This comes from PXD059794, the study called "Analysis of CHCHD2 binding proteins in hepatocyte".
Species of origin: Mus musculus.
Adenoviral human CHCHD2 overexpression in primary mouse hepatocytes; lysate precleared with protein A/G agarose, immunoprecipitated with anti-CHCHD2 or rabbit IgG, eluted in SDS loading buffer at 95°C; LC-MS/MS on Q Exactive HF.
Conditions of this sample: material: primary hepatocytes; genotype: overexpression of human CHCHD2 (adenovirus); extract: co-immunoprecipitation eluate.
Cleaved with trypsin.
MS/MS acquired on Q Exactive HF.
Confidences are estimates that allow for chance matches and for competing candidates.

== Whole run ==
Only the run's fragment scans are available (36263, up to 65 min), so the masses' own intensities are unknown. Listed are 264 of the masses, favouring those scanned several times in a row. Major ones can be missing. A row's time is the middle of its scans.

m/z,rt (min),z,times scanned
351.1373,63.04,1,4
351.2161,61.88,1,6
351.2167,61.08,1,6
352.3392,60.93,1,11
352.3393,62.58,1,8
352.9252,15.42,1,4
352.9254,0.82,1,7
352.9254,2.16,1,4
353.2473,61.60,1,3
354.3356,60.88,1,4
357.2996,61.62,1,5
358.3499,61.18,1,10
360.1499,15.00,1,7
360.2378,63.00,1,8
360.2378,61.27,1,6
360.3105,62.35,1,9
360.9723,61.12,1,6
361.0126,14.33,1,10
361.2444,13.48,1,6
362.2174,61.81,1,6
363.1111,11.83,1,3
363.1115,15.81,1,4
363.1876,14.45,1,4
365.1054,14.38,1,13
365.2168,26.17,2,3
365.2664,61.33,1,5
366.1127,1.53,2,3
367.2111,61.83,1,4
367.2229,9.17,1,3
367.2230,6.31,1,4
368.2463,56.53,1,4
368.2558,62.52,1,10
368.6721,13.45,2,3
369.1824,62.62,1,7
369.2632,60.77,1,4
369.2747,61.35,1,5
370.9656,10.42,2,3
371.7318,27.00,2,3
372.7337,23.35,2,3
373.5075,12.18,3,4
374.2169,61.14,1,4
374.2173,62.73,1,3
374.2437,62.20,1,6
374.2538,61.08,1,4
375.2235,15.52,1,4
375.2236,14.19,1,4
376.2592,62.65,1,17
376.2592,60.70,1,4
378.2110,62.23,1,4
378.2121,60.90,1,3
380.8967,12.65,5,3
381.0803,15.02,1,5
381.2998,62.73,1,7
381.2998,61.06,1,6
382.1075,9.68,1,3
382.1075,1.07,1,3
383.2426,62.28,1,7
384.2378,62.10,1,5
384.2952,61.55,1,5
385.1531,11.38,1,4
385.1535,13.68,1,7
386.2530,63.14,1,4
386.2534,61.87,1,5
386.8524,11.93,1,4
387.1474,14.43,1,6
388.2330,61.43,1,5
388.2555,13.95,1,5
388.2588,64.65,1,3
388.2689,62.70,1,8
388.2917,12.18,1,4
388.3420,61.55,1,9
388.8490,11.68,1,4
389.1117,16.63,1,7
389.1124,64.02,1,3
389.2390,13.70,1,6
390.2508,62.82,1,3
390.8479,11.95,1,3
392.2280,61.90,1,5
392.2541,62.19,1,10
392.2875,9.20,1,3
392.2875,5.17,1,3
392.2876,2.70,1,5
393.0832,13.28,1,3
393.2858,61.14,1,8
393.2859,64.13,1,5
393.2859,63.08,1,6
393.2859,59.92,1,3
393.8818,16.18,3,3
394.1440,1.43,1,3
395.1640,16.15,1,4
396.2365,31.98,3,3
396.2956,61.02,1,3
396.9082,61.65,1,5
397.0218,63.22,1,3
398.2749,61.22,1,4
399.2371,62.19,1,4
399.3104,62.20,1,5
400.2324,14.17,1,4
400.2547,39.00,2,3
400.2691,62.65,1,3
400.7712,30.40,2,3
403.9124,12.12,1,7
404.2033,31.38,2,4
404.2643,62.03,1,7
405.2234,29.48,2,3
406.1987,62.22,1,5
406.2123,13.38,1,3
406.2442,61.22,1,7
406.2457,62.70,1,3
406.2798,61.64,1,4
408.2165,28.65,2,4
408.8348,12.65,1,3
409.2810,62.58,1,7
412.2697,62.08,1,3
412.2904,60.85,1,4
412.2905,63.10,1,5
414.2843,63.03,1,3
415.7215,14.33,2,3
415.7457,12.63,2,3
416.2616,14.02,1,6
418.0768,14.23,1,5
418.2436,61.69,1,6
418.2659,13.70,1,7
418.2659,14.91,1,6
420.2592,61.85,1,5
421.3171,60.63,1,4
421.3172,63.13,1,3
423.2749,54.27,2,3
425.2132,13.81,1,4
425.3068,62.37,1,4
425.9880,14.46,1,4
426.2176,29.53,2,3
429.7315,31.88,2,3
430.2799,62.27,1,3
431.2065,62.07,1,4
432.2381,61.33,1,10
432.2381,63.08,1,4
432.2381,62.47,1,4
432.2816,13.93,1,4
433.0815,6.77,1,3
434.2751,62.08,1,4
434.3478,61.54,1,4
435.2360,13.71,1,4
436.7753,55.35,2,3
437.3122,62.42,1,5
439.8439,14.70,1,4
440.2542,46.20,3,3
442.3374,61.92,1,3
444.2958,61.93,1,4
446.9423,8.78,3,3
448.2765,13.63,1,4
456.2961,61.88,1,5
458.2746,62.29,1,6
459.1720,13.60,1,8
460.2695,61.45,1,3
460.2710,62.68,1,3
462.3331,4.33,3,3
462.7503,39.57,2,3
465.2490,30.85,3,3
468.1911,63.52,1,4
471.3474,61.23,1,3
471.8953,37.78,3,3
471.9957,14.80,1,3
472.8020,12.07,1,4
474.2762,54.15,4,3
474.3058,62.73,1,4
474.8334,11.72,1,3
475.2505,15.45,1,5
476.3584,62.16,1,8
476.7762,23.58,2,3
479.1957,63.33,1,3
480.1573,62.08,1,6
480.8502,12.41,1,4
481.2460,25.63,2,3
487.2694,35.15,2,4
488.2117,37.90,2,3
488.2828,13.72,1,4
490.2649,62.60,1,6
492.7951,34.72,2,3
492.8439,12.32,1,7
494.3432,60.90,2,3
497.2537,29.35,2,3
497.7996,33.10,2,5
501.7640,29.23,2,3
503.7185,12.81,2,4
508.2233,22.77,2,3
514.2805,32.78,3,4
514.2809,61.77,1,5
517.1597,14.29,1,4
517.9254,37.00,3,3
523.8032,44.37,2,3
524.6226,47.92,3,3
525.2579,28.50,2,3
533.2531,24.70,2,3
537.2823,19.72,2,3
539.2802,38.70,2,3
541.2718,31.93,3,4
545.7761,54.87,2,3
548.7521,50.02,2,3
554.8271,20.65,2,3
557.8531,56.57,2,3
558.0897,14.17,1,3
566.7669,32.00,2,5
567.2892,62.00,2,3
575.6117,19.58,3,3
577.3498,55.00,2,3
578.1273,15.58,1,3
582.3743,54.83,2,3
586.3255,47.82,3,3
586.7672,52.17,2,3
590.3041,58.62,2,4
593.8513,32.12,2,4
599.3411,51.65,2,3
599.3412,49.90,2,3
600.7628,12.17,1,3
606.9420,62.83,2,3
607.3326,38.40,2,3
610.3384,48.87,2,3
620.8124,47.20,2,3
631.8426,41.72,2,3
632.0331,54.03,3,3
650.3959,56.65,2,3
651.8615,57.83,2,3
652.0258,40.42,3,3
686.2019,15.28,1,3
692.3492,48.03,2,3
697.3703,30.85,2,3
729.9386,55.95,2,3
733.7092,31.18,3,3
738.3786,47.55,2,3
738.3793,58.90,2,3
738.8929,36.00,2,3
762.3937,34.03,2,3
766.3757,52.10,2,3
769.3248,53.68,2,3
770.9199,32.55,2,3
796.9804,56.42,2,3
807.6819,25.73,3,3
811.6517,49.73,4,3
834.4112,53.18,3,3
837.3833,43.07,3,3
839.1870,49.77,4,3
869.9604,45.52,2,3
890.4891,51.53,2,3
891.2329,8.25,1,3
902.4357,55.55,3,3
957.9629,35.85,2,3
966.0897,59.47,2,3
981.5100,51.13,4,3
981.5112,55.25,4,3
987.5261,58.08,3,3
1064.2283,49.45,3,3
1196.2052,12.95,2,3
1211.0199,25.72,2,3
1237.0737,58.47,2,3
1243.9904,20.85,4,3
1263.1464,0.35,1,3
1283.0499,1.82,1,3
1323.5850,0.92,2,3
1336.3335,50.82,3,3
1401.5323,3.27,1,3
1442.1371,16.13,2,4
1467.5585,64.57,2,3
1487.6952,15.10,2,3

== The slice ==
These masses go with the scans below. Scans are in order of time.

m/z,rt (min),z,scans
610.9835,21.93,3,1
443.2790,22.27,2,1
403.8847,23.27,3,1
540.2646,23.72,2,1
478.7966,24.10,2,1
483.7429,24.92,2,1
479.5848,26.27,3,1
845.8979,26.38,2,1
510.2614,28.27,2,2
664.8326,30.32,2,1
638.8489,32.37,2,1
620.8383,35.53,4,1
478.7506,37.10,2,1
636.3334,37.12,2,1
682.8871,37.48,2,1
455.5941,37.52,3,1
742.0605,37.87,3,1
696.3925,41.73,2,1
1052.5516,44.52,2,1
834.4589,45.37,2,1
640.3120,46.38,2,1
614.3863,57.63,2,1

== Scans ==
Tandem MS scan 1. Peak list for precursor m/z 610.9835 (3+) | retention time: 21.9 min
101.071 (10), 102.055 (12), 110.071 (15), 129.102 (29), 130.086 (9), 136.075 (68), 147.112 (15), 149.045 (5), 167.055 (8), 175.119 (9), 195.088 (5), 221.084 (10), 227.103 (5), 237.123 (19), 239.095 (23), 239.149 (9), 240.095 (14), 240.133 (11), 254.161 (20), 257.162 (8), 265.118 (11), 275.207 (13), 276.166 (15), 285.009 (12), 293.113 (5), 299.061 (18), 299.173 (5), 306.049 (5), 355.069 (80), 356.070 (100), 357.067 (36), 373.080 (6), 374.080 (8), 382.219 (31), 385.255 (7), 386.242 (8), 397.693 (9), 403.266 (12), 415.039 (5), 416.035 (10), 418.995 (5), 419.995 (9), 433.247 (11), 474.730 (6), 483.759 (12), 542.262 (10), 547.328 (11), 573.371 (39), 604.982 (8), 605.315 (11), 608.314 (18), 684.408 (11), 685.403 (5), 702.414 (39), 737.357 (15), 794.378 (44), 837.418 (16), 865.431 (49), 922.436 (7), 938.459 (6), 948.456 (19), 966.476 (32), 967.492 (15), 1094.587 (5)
What each peak is:
* 147.112 = y1 +K
* 275.207 = y2 +K
* 403.266 = y3 +Q
* 573.371 = y5 +GI
* 702.414 = y6 +E
* 1094.587 = y10
* 254.161 = b2 +RP
* 382.219 = b3 +Q
* 608.314 = b5 +PE
* 737.357 = b6 +E
* 794.378 = b7 +G
* 397.693 = b7++
* 129.102 = y1-H2O
* 130.086 = y1-NH3
* 385.255 = y3-H2O
* 386.242 = y3-NH3
* 684.408 = y6-H2O
* 948.456 = b9-H2O
* 474.730 = b9-H2O++
* 604.982 = parent-H2O+++
* 227.103 = PE internal
* 237.123 = TY-CO internal
* 257.162 = QK internal
* 265.118 = TY internal
* 293.113 = YE internal
* 299.173 = GIQ internal
* 101.071 = immonium Q
* 102.055 = immonium E
* 136.075 = immonium Y
* 605.315 = parent-H2O+++ isotope
Ranked matches:
1) RPQPEEGATYEGIQKK - 0.99

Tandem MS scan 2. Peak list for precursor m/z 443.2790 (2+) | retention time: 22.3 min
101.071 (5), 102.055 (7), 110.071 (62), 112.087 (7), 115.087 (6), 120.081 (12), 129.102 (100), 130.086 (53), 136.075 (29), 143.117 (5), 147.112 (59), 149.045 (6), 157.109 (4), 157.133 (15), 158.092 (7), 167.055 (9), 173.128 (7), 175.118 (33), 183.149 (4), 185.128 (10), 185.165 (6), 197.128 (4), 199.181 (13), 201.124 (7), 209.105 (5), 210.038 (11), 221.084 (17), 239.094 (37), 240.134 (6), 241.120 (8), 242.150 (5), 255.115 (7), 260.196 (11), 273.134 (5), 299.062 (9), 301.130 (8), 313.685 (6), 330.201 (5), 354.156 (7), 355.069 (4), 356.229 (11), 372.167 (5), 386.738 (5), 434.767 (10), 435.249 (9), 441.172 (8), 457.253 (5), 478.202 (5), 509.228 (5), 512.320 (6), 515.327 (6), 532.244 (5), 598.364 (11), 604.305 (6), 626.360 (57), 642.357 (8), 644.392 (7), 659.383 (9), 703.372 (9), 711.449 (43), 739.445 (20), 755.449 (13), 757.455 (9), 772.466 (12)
What each peak is:
* 147.112 = y1 +K
* 260.196 = y2 +L
* 659.383 = y5 +REN
* 772.466 = y6 +L
* 386.738 = y6++
* 512.320 = b4
* 626.360 = b5 +N
* 313.685 = b5++
* 739.445 = b6 +L
* 129.102 = y1-H2O
* 130.086 = y1-NH3
* 356.229 = y3-H2O
* 642.357 = y5-NH3
* 755.449 = y6-NH3
* 199.181 = a2
* 598.364 = a5
* 711.449 = a6
* 434.767 = parent-NH3++
* 102.055 = immonium E
* 112.087 = immonium R-NH3
Ranked matches:
1) LLRENLK - 0.98

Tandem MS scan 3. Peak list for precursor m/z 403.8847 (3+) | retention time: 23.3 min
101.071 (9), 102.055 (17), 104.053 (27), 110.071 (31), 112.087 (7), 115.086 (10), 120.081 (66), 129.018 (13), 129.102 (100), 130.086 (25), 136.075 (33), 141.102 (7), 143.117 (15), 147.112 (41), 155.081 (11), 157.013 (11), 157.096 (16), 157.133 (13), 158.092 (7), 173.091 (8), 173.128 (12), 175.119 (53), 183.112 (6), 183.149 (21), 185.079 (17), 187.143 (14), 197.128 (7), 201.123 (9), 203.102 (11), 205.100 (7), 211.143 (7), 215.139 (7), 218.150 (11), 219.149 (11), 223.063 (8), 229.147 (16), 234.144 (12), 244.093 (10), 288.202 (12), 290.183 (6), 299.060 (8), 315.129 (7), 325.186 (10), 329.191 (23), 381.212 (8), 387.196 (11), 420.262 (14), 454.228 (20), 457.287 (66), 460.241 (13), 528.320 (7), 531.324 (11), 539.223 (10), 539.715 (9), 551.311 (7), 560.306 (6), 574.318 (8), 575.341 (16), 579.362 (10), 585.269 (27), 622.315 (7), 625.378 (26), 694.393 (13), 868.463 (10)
What each peak is:
* 147.112 = y1 +K
* 457.287 = y4 +PGR
* 229.147 = y4++
* 528.320 = y5 +A
* 625.378 = y6 +P
* 868.463 = y8 +NE
* 585.269 = b5
* 129.102 = y1-H2O
* 130.086 = y1-NH3
* 325.186 = PIN internal
* 454.228 = PINE internal
* 622.315 = PINEPA internal
* 102.055 = immonium E
* 104.053 = immonium M
* 112.087 = immonium R-NH3
Ranked matches:
1) MPINEPAPGRK - 0.99

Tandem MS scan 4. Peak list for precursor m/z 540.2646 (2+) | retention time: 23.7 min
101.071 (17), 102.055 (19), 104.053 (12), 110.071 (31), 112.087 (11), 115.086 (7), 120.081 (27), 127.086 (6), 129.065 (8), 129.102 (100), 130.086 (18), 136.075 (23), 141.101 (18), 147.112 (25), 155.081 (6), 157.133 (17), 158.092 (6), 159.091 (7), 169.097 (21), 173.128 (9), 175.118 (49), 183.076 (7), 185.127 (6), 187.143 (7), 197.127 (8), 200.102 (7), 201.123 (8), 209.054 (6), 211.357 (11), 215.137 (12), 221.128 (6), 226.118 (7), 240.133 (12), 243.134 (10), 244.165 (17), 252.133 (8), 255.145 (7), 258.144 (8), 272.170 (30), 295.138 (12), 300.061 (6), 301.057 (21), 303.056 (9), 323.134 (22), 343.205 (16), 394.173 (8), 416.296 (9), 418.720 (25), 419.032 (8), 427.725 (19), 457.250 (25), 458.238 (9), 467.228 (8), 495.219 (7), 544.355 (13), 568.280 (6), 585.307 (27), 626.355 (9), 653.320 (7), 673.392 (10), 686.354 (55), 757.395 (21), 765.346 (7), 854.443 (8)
What each peak is:
* 175.118 = y1 +R
* 272.170 = y2 +P
* 343.205 = y3 +A
* 457.250 = y4 +N
* 585.307 = y5 +Q
* 686.354 = y6 +T
* 757.395 = y7 +A
* 854.443 = y8 +P
* 427.725 = y8++
* 323.134 = b3 +[Gln->pyro-Glu]-QNP
* 394.173 = b4 +A
* 495.219 = b5 +T
* 158.092 = y1-NH3
* 255.145 = y2-NH3
* 568.280 = y5-NH3
* 418.720 = y8-H2O++
* 209.054 = b2-NH3
* 295.138 = a3
* 101.071 = immonium Q
* 112.087 = immonium R-NH3
Ranked matches:
1) [Gln->pyro-Glu]-QNPATQNAPR - 0.99

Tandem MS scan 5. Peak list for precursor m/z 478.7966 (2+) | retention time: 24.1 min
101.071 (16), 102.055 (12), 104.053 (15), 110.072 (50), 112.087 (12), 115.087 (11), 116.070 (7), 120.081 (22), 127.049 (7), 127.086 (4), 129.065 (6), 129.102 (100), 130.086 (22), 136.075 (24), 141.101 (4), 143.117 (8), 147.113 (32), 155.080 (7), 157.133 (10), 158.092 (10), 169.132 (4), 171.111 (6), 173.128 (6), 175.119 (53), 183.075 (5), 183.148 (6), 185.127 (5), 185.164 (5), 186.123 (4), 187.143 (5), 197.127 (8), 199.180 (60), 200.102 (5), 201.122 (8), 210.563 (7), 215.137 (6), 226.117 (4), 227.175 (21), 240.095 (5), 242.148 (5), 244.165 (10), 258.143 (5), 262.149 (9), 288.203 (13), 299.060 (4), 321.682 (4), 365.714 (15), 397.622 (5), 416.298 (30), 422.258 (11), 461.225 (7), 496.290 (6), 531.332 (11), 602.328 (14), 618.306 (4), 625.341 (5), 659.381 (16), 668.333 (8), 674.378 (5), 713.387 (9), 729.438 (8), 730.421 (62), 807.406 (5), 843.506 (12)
What each peak is:
* 147.113 = y1 +K
* 416.298 = y3 +IR
* 659.381 = y5 +QD
* 730.421 = y6 +A
* 365.714 = y6++
* 843.506 = y7 +L
* 422.258 = y7++
* 227.175 = b2 +LL
* 129.102 = y1-H2O
* 130.086 = y1-NH3
* 321.682 = y5-NH3++
* 199.180 = a2
* 101.071 = immonium Q
* 112.087 = immonium R-NH3
Ranked matches:
1) LLAQDIRK - 0.99

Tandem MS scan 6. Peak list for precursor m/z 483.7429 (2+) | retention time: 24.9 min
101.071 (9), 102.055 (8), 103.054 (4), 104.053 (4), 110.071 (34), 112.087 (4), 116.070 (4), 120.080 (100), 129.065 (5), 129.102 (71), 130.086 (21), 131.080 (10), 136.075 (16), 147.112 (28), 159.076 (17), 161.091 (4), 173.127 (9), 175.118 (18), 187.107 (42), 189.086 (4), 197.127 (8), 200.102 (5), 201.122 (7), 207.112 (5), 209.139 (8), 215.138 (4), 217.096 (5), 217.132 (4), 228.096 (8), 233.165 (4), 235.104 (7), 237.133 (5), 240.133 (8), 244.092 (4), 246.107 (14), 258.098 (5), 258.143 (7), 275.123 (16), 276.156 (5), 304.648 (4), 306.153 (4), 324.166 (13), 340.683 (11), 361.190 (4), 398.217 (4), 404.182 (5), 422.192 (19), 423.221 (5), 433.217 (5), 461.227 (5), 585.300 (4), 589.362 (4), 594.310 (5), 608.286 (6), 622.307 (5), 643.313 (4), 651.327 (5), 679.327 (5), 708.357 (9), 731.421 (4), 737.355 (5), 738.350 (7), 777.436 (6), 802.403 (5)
What each peak is:
* 187.107 = y2 +PA
* 324.166 = y3 +H
* 461.227 = y4 +H
* 608.286 = y5 +F
* 304.648 = y5++
* 361.190 = y6++ +L
* 433.217 = y8++ +GS
* 159.076 = b2 +TG
* 246.107 = b3 +S
* 643.313 = b6 +LFH
* 306.153 = y3-H2O
* 228.096 = b3-H2O
* 131.080 = a2
* 240.133 = GSL-H2O internal
* 258.143 = GSL internal
* 398.217 = LFH internal
* 422.192 = FHH internal
* 110.071 = immonium H
* 120.080 = immonium F
Ranked matches:
1) TGSLFHHPA - 0.99

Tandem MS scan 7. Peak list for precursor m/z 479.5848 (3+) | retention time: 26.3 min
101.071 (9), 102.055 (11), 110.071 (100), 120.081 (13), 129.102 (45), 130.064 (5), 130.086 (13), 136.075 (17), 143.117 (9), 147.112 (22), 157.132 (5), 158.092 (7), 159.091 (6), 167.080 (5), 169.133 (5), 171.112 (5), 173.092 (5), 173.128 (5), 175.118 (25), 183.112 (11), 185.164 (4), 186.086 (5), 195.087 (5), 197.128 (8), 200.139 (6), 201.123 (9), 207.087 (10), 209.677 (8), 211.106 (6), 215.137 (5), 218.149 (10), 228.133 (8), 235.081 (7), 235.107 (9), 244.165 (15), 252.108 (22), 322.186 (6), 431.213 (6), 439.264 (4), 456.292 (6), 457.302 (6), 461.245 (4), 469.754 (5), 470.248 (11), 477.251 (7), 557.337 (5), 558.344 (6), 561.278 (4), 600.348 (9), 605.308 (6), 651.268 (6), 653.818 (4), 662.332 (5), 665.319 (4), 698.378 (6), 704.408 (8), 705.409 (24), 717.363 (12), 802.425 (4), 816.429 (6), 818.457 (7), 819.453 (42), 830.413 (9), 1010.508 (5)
What each peak is: none made
Ranked matches: unknown

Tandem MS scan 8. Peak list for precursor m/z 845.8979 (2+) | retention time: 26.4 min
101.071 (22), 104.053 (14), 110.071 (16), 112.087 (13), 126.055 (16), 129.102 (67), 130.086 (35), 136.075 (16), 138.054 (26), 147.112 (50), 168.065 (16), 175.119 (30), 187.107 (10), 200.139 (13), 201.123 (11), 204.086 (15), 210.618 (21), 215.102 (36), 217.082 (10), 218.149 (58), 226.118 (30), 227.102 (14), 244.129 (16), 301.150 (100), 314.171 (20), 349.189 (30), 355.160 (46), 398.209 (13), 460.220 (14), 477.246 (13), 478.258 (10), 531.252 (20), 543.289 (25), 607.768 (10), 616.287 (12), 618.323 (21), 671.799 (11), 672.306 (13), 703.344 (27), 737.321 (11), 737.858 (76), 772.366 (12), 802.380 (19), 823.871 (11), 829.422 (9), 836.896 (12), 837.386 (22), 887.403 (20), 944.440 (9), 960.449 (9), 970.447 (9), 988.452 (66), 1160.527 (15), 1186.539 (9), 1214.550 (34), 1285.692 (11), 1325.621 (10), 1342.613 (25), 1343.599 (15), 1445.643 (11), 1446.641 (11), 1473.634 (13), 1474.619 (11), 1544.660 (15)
What each peak is:
* 147.112 = y1 +K
* 218.149 = y2 +A
* 349.189 = y3 +M
* 477.246 = y4 +Q
* 703.344 = y6 +PE
* 1160.527 = y10
* 737.858 = y13++ +GTR
* 217.082 = b2 +TN[Deamidated]
* 531.252 = b5 +GTR
* 887.403 = b8 +PQM
* 988.452 = b9 +T
* 1214.550 = b11 +PE
* 607.768 = b11++
* 1342.613 = b12 +Q
* 671.799 = b12++
* 1473.634 = b13 +M
* 737.321 = b13++
* 1544.660 = b14 +A
* 129.102 = y1-H2O
* 130.086 = y1-NH3
* 200.139 = y2-H2O
* 201.123 = y2-NH3
* 460.220 = y4-NH3
* 970.447 = b9-H2O
* 960.449 = a9
* 1445.643 = a13
* 836.896 = parent-H2O++
* 837.386 = parent-NH3++
* 226.118 = PQ internal
* 227.102 = PE internal
* 355.160 = PEQ internal
* 101.071 = immonium Q
* 104.053 = immonium M
* 112.087 = immonium R-NH3
* 672.306 = b12++ isotope
* 1446.641 = a13 isotope
Ranked matches:
1) TN[Deamidated]GTRPQMTPEQMAK - 0.98

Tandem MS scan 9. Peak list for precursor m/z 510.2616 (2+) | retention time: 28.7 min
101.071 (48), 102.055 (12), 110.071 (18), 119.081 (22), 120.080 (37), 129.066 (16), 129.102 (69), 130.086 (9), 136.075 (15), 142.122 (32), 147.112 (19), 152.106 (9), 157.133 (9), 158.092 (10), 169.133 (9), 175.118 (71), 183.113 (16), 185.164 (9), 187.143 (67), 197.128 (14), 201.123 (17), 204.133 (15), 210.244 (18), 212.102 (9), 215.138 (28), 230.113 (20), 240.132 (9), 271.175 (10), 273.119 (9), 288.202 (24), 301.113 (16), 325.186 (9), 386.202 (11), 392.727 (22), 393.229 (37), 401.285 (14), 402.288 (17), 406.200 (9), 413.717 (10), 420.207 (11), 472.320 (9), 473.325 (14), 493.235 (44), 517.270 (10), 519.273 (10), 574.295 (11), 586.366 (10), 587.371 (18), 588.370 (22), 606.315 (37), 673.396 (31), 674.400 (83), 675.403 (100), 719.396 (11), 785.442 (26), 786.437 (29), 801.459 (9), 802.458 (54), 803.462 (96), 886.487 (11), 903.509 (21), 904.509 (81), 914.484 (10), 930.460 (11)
What each peak is:
* 175.118 = y1 +R
* 406.200 = y4 +SGS
* 493.235 = y5 +S
* 606.315 = y6 +L
* 719.396 = y7 +L
* 129.066 = b2 +AG
* 301.113 = b4 +GD
* 930.460 = y10-H2O
* 101.071 = a2
* 158.092 = a3
* 273.119 = a4
Ranked matches:
1) AGGDLLSSGSR - 0.99

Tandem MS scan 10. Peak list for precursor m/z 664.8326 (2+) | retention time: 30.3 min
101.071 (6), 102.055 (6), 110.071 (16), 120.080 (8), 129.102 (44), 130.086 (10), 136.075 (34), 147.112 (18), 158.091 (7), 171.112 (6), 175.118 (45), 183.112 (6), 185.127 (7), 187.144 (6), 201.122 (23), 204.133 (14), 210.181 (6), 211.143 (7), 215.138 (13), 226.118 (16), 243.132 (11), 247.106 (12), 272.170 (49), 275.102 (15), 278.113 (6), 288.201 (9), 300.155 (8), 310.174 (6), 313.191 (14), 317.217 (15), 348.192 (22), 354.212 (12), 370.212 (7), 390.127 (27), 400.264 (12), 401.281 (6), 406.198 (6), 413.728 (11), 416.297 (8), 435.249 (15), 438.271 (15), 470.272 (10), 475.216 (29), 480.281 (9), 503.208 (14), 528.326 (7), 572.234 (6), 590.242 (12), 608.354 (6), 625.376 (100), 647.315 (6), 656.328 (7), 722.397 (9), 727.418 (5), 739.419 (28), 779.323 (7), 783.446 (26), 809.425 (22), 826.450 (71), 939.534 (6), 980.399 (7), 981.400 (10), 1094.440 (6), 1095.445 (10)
What each peak is:
* 175.118 = y1 +R
* 272.170 = y2 +P
* 400.264 = y3 +K
* 528.326 = y4 +Q
* 625.376 = y5 +P
* 313.191 = y5++
* 739.419 = y6 +N
* 370.212 = y6++
* 826.450 = y7 +S
* 413.728 = y7++
* 939.534 = y8 +I
* 470.272 = y8++
* 275.102 = b2 +[Gln->pyro-Glu]-QY
* 390.127 = b3 +D
* 503.208 = b4 +I
* 590.242 = b5 +S
* 158.091 = y1-NH3
* 608.354 = y5-NH3
* 722.397 = y6-NH3
* 809.425 = y7-NH3
* 572.234 = b5-H2O
* 247.106 = a2
* 475.216 = a4
* 183.112 = IS-H2O internal
* 201.122 = IS internal
* 226.118 = PQ internal
* 354.212 = PQK internal
* 101.071 = immonium Q
* 136.075 = immonium Y
Ranked matches:
1) [Gln->pyro-Glu]-QYDISNPQKPR - 0.99

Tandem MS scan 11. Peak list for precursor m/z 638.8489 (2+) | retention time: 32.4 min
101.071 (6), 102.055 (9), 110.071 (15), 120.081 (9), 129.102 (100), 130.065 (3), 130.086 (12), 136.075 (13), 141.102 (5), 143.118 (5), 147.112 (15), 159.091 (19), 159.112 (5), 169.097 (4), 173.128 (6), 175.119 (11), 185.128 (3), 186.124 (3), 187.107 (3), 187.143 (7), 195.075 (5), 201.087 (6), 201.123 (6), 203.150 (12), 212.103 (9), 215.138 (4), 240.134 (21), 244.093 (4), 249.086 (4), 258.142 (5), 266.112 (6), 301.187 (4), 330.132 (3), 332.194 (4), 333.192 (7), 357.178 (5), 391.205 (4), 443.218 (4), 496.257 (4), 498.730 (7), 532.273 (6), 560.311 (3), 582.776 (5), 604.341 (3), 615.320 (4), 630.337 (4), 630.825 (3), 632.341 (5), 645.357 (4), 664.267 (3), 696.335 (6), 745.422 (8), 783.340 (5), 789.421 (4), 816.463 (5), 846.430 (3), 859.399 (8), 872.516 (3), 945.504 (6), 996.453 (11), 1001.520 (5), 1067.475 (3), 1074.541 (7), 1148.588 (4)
What each peak is:
* 147.112 = y1 +K
* 332.194 = y3 +QG
* 532.273 = y5 +AE
* 560.311 = b5
* 745.422 = b7 +GK
* 816.463 = b8 +A
* 945.504 = b9 +E
* 129.102 = y1-H2O
* 130.086 = y1-NH3
* 186.124 = y2-H2O
* 187.107 = y2-NH3
* 443.218 = y4-H2O
* 630.337 = parent-NH3++
* 101.071 = immonium Q
* 102.055 = immonium E
* 136.075 = immonium Y
Ranked matches:
1) VYTPVGKAEQGK - 0.90
Probably mixed in: NPAHYAEYWK (2+), giving b2 212.103, y2 333.192, y3 496.257, y5 696.335, b7 783.340, y6 859.399, y7 996.453

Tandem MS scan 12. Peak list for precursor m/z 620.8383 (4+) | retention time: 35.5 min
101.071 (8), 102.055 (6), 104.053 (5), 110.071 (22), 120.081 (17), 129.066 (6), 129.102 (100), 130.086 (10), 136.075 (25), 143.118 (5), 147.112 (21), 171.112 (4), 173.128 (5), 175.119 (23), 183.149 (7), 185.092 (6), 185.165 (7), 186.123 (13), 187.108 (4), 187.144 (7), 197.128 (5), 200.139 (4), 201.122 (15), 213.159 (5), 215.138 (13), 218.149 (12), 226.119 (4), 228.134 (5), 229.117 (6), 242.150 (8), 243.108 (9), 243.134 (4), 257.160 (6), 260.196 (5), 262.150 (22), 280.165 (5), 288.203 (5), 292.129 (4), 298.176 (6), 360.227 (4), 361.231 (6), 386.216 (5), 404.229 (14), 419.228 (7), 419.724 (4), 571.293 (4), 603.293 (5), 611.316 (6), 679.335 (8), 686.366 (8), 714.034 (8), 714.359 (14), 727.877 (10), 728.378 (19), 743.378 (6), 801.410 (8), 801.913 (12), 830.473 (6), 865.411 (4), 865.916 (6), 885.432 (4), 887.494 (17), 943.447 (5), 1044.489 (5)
What each peak is:
* 175.119 = y1 +R
* 419.228 = y7++
* 679.335 = y11++
* 743.378 = y12++ +K
* 865.411 = y14++ +ED
* 714.034 = y18+++
* 101.071 = immonium Q
* 102.055 = immonium E
* 110.071 = immonium H
* 136.075 = immonium Y
* 865.916 = y14++ isotope
Ranked matches:
1) KLVPSLLEDKEYLDHQSGRPR - 0.90

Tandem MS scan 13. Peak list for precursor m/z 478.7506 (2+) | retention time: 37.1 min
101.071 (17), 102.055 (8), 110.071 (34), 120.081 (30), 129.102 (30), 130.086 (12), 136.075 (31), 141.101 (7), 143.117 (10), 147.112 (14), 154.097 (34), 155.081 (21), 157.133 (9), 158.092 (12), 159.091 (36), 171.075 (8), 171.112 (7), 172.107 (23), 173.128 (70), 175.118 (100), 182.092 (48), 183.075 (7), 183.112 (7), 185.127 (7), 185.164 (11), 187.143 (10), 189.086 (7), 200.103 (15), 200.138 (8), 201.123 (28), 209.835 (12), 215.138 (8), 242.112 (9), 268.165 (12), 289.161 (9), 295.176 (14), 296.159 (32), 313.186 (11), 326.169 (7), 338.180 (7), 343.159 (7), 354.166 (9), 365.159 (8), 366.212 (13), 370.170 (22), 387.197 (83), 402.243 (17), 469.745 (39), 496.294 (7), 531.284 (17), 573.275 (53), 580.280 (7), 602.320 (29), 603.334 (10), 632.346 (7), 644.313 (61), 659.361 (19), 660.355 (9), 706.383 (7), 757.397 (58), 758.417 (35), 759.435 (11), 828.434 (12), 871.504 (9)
What each peak is:
* 175.118 = y1 +R
* 387.197 = y3 +PD
* 573.275 = y4 +W
* 644.313 = y5 +A
* 757.397 = y6 +L
* 828.434 = y7 +A
* 200.103 = b2 +QA
* 313.186 = b3 +L
* 158.092 = y1-NH3
* 370.170 = y3-NH3
* 182.092 = b2-H2O
* 183.075 = b2-NH3
* 295.176 = b3-H2O
* 296.159 = b3-NH3
* 366.212 = b4-H2O
* 101.071 = a1
* 172.107 = a2
* 469.745 = parent-H2O++
* 157.133 = AL-CO internal
* 185.127 = AL internal
* 159.091 = immonium W
Ranked matches:
1) QALAWPDR - 0.99

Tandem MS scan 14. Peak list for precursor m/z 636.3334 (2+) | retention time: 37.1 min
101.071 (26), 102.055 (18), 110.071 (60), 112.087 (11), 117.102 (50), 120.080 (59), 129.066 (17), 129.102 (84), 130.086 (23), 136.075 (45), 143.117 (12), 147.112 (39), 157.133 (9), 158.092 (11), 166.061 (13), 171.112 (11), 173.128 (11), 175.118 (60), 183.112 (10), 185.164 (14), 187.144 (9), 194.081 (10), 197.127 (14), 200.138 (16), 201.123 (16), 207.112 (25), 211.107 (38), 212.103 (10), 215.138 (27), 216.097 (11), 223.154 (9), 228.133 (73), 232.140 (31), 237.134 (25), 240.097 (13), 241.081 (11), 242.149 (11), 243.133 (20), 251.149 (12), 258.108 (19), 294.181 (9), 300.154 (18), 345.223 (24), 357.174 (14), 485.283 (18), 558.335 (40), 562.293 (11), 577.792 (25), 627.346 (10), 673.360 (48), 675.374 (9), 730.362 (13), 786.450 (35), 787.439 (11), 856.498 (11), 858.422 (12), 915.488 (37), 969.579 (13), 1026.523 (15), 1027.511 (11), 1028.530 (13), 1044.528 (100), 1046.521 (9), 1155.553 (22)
What each peak is:
* 175.118 = y1 +R
* 232.140 = y2 +G
* 345.223 = y3 +I
* 558.335 = y5 +NV
* 673.360 = y6 +D
* 786.450 = y7 +I
* 915.488 = y8 +E
* 1044.528 = y9 +E
* 228.133 = b2 +VQ
* 357.174 = b3 +E
* 158.092 = y1-NH3
* 1026.523 = y9-H2O
* 1027.511 = y9-NH3
* 1155.553 = y10-NH3
* 577.792 = y10-H2O++
* 211.107 = b2-NH3
* 200.138 = a2
* 101.071 = immonium Q
* 102.055 = immonium E
* 112.087 = immonium R-NH3
Ranked matches:
1) VQEEIDNVIGR - 0.99

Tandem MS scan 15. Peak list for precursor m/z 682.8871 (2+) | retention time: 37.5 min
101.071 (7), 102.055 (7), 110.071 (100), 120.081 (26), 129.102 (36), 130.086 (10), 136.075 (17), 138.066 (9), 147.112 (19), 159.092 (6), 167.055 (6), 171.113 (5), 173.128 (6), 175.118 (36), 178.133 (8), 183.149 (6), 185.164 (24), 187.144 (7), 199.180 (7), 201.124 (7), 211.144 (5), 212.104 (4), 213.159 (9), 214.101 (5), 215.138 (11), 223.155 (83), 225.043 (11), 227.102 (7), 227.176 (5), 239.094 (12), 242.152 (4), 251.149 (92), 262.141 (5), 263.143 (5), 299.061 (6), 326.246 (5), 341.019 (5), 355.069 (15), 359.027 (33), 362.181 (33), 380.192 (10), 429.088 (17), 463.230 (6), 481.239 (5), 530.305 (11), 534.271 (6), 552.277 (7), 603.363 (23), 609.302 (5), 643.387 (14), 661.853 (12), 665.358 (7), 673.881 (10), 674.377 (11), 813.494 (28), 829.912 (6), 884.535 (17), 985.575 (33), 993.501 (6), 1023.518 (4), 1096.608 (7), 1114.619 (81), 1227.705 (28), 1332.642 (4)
What each peak is:
* 175.118 = y1 +R
* 530.305 = y5
* 643.387 = y6 +L
* 813.494 = y8 +GI
* 884.535 = y9 +A
* 985.575 = y10 +T
* 1114.619 = y11 +E
* 1227.705 = y12 +L
* 251.149 = b2 +HL
* 380.192 = b3 +E
* 481.239 = b4 +T
* 552.277 = b5 +A
* 609.302 = b6 +G
* 1096.608 = y11-H2O
* 362.181 = b3-H2O
* 463.230 = b4-H2O
* 534.271 = b5-H2O
* 223.155 = a2
* 673.881 = parent-H2O++
* 674.377 = parent-NH3++
* 171.113 = GI internal
* 199.180 = IL-CO internal
* 227.176 = IL internal
* 242.152 = AGI internal
* 102.055 = immonium E
* 110.071 = immonium H
Ranked matches:
1) HLETAGILGANIR - 0.99

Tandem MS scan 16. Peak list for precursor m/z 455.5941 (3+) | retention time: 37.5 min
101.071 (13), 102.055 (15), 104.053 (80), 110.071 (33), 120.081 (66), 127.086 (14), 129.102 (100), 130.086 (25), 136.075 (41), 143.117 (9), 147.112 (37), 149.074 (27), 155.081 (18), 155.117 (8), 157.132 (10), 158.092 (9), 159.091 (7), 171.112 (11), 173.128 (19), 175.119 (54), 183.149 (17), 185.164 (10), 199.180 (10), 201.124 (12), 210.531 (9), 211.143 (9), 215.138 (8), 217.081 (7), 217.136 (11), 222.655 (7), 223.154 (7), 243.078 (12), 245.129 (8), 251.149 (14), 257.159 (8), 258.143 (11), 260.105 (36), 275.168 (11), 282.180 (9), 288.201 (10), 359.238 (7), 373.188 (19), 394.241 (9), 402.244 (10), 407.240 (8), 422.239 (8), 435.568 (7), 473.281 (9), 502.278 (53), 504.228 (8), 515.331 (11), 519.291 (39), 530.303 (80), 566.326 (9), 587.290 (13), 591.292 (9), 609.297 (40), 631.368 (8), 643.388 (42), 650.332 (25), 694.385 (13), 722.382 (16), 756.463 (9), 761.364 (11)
The same neutral mass as scan 15, in a different charge state and at about the same time. The peaks in common include scan 15's b2, b6, y1, y5 and y6.
What each peak is:
* 175.119 = y1 +R
* 288.201 = y2 +I
* 402.244 = y3 +N
* 473.281 = y4 +A
* 530.303 = y5 +G
* 643.388 = y6 +L
* 756.463 = y7 +I
* 251.149 = b2 +HL
* 609.297 = b6
* 722.382 = b7 +I
* 158.092 = y1-NH3
* 591.292 = b6-H2O
* 223.154 = a2
* 694.385 = a7
* 102.055 = immonium E
* 110.071 = immonium H
Ranked matches:
1) HLETAGILGANIR - 0.99

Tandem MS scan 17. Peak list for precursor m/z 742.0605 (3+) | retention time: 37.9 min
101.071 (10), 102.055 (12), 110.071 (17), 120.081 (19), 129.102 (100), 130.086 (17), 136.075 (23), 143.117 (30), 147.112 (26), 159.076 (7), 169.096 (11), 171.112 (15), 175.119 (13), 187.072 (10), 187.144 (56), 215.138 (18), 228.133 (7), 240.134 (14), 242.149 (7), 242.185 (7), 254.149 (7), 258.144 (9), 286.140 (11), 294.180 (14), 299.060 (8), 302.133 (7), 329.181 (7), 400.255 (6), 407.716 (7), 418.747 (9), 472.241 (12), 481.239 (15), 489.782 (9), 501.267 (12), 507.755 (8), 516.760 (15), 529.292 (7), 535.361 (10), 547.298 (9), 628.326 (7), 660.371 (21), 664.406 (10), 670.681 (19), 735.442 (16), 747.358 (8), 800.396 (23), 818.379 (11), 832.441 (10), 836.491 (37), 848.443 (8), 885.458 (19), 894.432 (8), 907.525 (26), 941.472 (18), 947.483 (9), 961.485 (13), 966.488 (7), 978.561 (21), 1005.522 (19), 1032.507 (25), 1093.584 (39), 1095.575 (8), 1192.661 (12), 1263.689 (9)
What each peak is: none made
Ranked matches: none found

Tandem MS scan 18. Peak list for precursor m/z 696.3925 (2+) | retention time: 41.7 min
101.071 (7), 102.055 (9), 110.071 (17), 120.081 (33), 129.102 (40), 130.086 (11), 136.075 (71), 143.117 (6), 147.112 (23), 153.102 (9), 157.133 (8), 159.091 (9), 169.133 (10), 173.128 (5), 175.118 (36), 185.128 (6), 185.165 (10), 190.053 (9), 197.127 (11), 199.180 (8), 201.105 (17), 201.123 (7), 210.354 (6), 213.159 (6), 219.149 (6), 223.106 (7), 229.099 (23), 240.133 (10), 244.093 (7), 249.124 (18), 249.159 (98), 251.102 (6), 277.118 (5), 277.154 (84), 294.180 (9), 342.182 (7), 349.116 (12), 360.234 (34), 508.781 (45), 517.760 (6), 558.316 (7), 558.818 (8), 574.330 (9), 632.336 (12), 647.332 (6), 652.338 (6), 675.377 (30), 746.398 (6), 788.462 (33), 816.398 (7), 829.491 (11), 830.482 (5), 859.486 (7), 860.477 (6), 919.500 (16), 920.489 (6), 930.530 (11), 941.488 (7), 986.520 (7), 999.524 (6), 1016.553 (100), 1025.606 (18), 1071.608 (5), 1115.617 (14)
What each peak is:
* 175.118 = y1 +R
* 360.234 = y3 +GK
* 574.330 = y5 +VD
* 675.377 = y6 +T
* 788.462 = y7 +I
* 919.500 = y8 +M
* 1016.553 = y9 +P
* 508.781 = y9++
* 1115.617 = y10 +V
* 558.316 = y10++
* 277.154 = b2 +YI
* 999.524 = y9-NH3
* 249.159 = a2
* 169.133 = VP-CO internal
* 173.128 = TV-CO internal
* 185.165 = IV-CO internal
* 197.127 = VP internal
* 201.105 = PM-CO internal
* 201.123 = TV internal
* 213.159 = IV internal
* 229.099 = PM internal
* 342.182 = PMI internal
* 136.075 = immonium Y
* 558.818 = y10++ isotope
Ranked matches:
1) YIVPMITVDGKR - 0.99

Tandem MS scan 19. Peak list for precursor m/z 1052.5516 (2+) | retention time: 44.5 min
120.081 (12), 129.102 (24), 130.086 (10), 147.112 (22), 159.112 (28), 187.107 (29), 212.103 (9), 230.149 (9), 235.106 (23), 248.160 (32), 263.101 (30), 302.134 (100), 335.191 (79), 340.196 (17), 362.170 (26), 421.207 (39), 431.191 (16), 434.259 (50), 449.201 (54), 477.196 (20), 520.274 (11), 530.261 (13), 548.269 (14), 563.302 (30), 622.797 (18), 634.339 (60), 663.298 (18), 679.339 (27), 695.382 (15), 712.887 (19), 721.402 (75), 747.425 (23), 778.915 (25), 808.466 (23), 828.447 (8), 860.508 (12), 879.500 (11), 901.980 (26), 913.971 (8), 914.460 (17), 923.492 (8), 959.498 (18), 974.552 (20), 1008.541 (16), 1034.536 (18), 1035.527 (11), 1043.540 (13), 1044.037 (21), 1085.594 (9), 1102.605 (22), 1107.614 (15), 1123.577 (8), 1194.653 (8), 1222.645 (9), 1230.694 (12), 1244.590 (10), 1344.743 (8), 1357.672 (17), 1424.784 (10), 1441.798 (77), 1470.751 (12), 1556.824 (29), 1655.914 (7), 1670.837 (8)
What each peak is:
* 147.112 = y1 +K
* 248.160 = y2 +T
* 335.191 = y3 +S
* 434.259 = y4 +V
* 563.302 = y5 +E
* 634.339 = y6 +A
* 747.425 = y7 +I
* 860.508 = y8 +L
* 974.552 = y9 +N
* 1102.605 = y10 +Q
* 1230.694 = y11 +K
* 1344.743 = y12 +N
* 1441.798 = y13 +P
* 721.402 = y13++
* 1556.824 = y14 +D
* 778.915 = y14++
* 828.447 = y15++ +V
* 901.980 = y16++ +F
* 959.498 = y17++ +D
* 187.107 = b2 +SV
* 302.134 = b3 +D
* 449.201 = b4 +F
* 548.269 = b5 +V
* 663.298 = b6 +D
* 1244.590 = b11
* 622.797 = b11++
* 1357.672 = b12 +L
* 679.339 = b12++
* 1470.751 = b13 +I
* 1670.837 = b15 +AE
* 129.102 = y1-H2O
* 130.086 = y1-NH3
* 230.149 = y2-H2O
* 712.887 = y13-NH3++
* 431.191 = b4-H2O
* 530.261 = b5-H2O
* 159.112 = a2
* 421.207 = a4
* 520.274 = a5
* 1043.540 = parent-H2O++
* 1044.037 = parent-NH3++
* 212.103 = PN internal
* 235.106 = DF-CO internal
* 263.101 = DF internal
* 340.196 = PNK internal
* 362.170 = VDF internal
* 477.196 = DFVD internal
* 695.382 = PNKQNL internal
* 120.081 = immonium F
Ranked matches:
1) SVDFVDPNKQNLIAEVSTK - 0.99

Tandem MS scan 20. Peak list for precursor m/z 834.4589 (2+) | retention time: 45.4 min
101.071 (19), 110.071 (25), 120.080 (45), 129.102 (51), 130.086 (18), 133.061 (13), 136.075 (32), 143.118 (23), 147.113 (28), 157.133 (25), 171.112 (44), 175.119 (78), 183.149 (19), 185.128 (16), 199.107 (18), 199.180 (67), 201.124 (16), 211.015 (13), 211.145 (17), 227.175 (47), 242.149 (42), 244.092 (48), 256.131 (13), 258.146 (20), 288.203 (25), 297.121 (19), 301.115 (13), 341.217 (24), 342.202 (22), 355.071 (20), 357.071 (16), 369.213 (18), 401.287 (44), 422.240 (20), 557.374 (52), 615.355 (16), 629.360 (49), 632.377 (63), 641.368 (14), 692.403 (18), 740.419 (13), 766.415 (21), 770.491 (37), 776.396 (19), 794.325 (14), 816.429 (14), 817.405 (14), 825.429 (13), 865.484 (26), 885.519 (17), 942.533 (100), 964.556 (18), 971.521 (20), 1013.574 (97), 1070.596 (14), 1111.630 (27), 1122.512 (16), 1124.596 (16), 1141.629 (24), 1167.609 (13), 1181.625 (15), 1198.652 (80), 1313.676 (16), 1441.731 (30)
What each peak is:
* 147.113 = y1 +K
* 971.521 = y8
* 1070.596 = y9 +V
* 1313.676 = y11 +NE
* 185.128 = b2 +AL
* 242.149 = b3 +G
* 129.102 = y1-H2O
* 130.086 = y1-NH3
* 1181.625 = y10-H2O
* 157.133 = a2
* 120.080 = immonium F
* 136.075 = immonium Y
Ranked matches:
1) ALGLNEVDYKFGLTK - 0.90

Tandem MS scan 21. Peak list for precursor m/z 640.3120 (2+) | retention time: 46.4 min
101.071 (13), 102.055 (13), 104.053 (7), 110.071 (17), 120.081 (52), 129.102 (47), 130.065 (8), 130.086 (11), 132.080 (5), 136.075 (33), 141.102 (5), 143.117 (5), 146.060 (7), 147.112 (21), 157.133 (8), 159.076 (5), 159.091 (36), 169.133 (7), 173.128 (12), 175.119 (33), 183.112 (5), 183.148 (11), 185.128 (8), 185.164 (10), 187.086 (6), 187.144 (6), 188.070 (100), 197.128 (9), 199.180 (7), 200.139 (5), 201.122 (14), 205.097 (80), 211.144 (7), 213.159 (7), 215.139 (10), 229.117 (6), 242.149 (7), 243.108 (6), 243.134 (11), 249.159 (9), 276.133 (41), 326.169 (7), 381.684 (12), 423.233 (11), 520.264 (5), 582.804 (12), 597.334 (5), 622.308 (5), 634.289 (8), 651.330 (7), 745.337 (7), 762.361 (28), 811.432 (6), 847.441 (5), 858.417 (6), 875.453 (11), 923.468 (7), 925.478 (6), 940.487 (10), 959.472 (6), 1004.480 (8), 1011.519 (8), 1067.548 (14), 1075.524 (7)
What each peak is:
* 205.097 = y1 +W
* 276.133 = y2 +A
* 520.264 = b4
* 762.361 = b6 +NQ
* 381.684 = b6++
* 1004.480 = b8 +LE
* 1075.524 = b9 +A
* 187.086 = y1-H2O
* 745.337 = b6-NH3
* 858.417 = b7-NH3
* 940.487 = b8-CH4SO
* 1011.519 = b9-CH4SO
* 101.071 = immonium Q
* 102.055 = immonium E
* 104.053 = immonium M
* 159.091 = immonium W
Ranked matches:
1) KLMM[Oxidation]NQLEAW - 0.55
2) KLM[Oxidation]MNQLEAW - 0.45

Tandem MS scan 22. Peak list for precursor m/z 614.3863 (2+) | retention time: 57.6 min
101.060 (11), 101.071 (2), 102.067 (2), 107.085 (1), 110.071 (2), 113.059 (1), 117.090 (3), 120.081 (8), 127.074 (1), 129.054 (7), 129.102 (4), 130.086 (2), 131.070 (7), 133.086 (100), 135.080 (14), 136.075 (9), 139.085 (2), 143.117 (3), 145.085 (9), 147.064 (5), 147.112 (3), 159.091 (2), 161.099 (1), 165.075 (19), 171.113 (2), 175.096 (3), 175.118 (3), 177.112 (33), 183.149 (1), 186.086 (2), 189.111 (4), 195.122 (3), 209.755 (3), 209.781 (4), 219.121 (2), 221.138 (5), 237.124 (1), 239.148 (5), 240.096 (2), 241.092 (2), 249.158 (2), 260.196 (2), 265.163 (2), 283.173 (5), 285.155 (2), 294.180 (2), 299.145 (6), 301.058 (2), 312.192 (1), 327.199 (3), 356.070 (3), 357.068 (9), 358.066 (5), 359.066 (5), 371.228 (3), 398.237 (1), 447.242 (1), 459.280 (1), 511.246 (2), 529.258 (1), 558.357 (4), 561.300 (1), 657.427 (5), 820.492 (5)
What each peak is: none made
Ranked matches: unidentified

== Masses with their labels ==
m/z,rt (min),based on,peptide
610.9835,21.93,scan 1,RPQPEEGATYEGIQKK
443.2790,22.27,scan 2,LLRENLK
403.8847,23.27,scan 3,MPINEPAPGRK
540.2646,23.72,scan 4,[Gln->pyro-Glu]-QNPATQNAPR
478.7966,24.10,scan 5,LLAQDIRK
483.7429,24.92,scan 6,TGSLFHHPA
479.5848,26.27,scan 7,no label
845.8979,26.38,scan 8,TN[Deamidated]GTRPQMTPEQMAK
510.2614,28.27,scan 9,AGGDLLSSGSR
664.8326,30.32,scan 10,[Gln->pyro-Glu]-QYDISNPQKPR
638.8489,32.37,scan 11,VYTPVGKAEQGK
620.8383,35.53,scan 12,KLVPSLLEDKEYLDHQSGRPR
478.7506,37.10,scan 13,QALAWPDR
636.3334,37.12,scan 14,VQEEIDNVIGR
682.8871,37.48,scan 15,HLETAGILGANIR
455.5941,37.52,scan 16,HLETAGILGANIR
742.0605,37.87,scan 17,no label
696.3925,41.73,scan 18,YIVPMITVDGKR
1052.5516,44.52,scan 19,SVDFVDPNKQNLIAEVSTK
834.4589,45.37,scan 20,ALGLNEVDYKFGLTK
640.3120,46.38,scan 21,KLMM[Oxidation]NQLEAW (site uncertain)
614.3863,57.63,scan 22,no label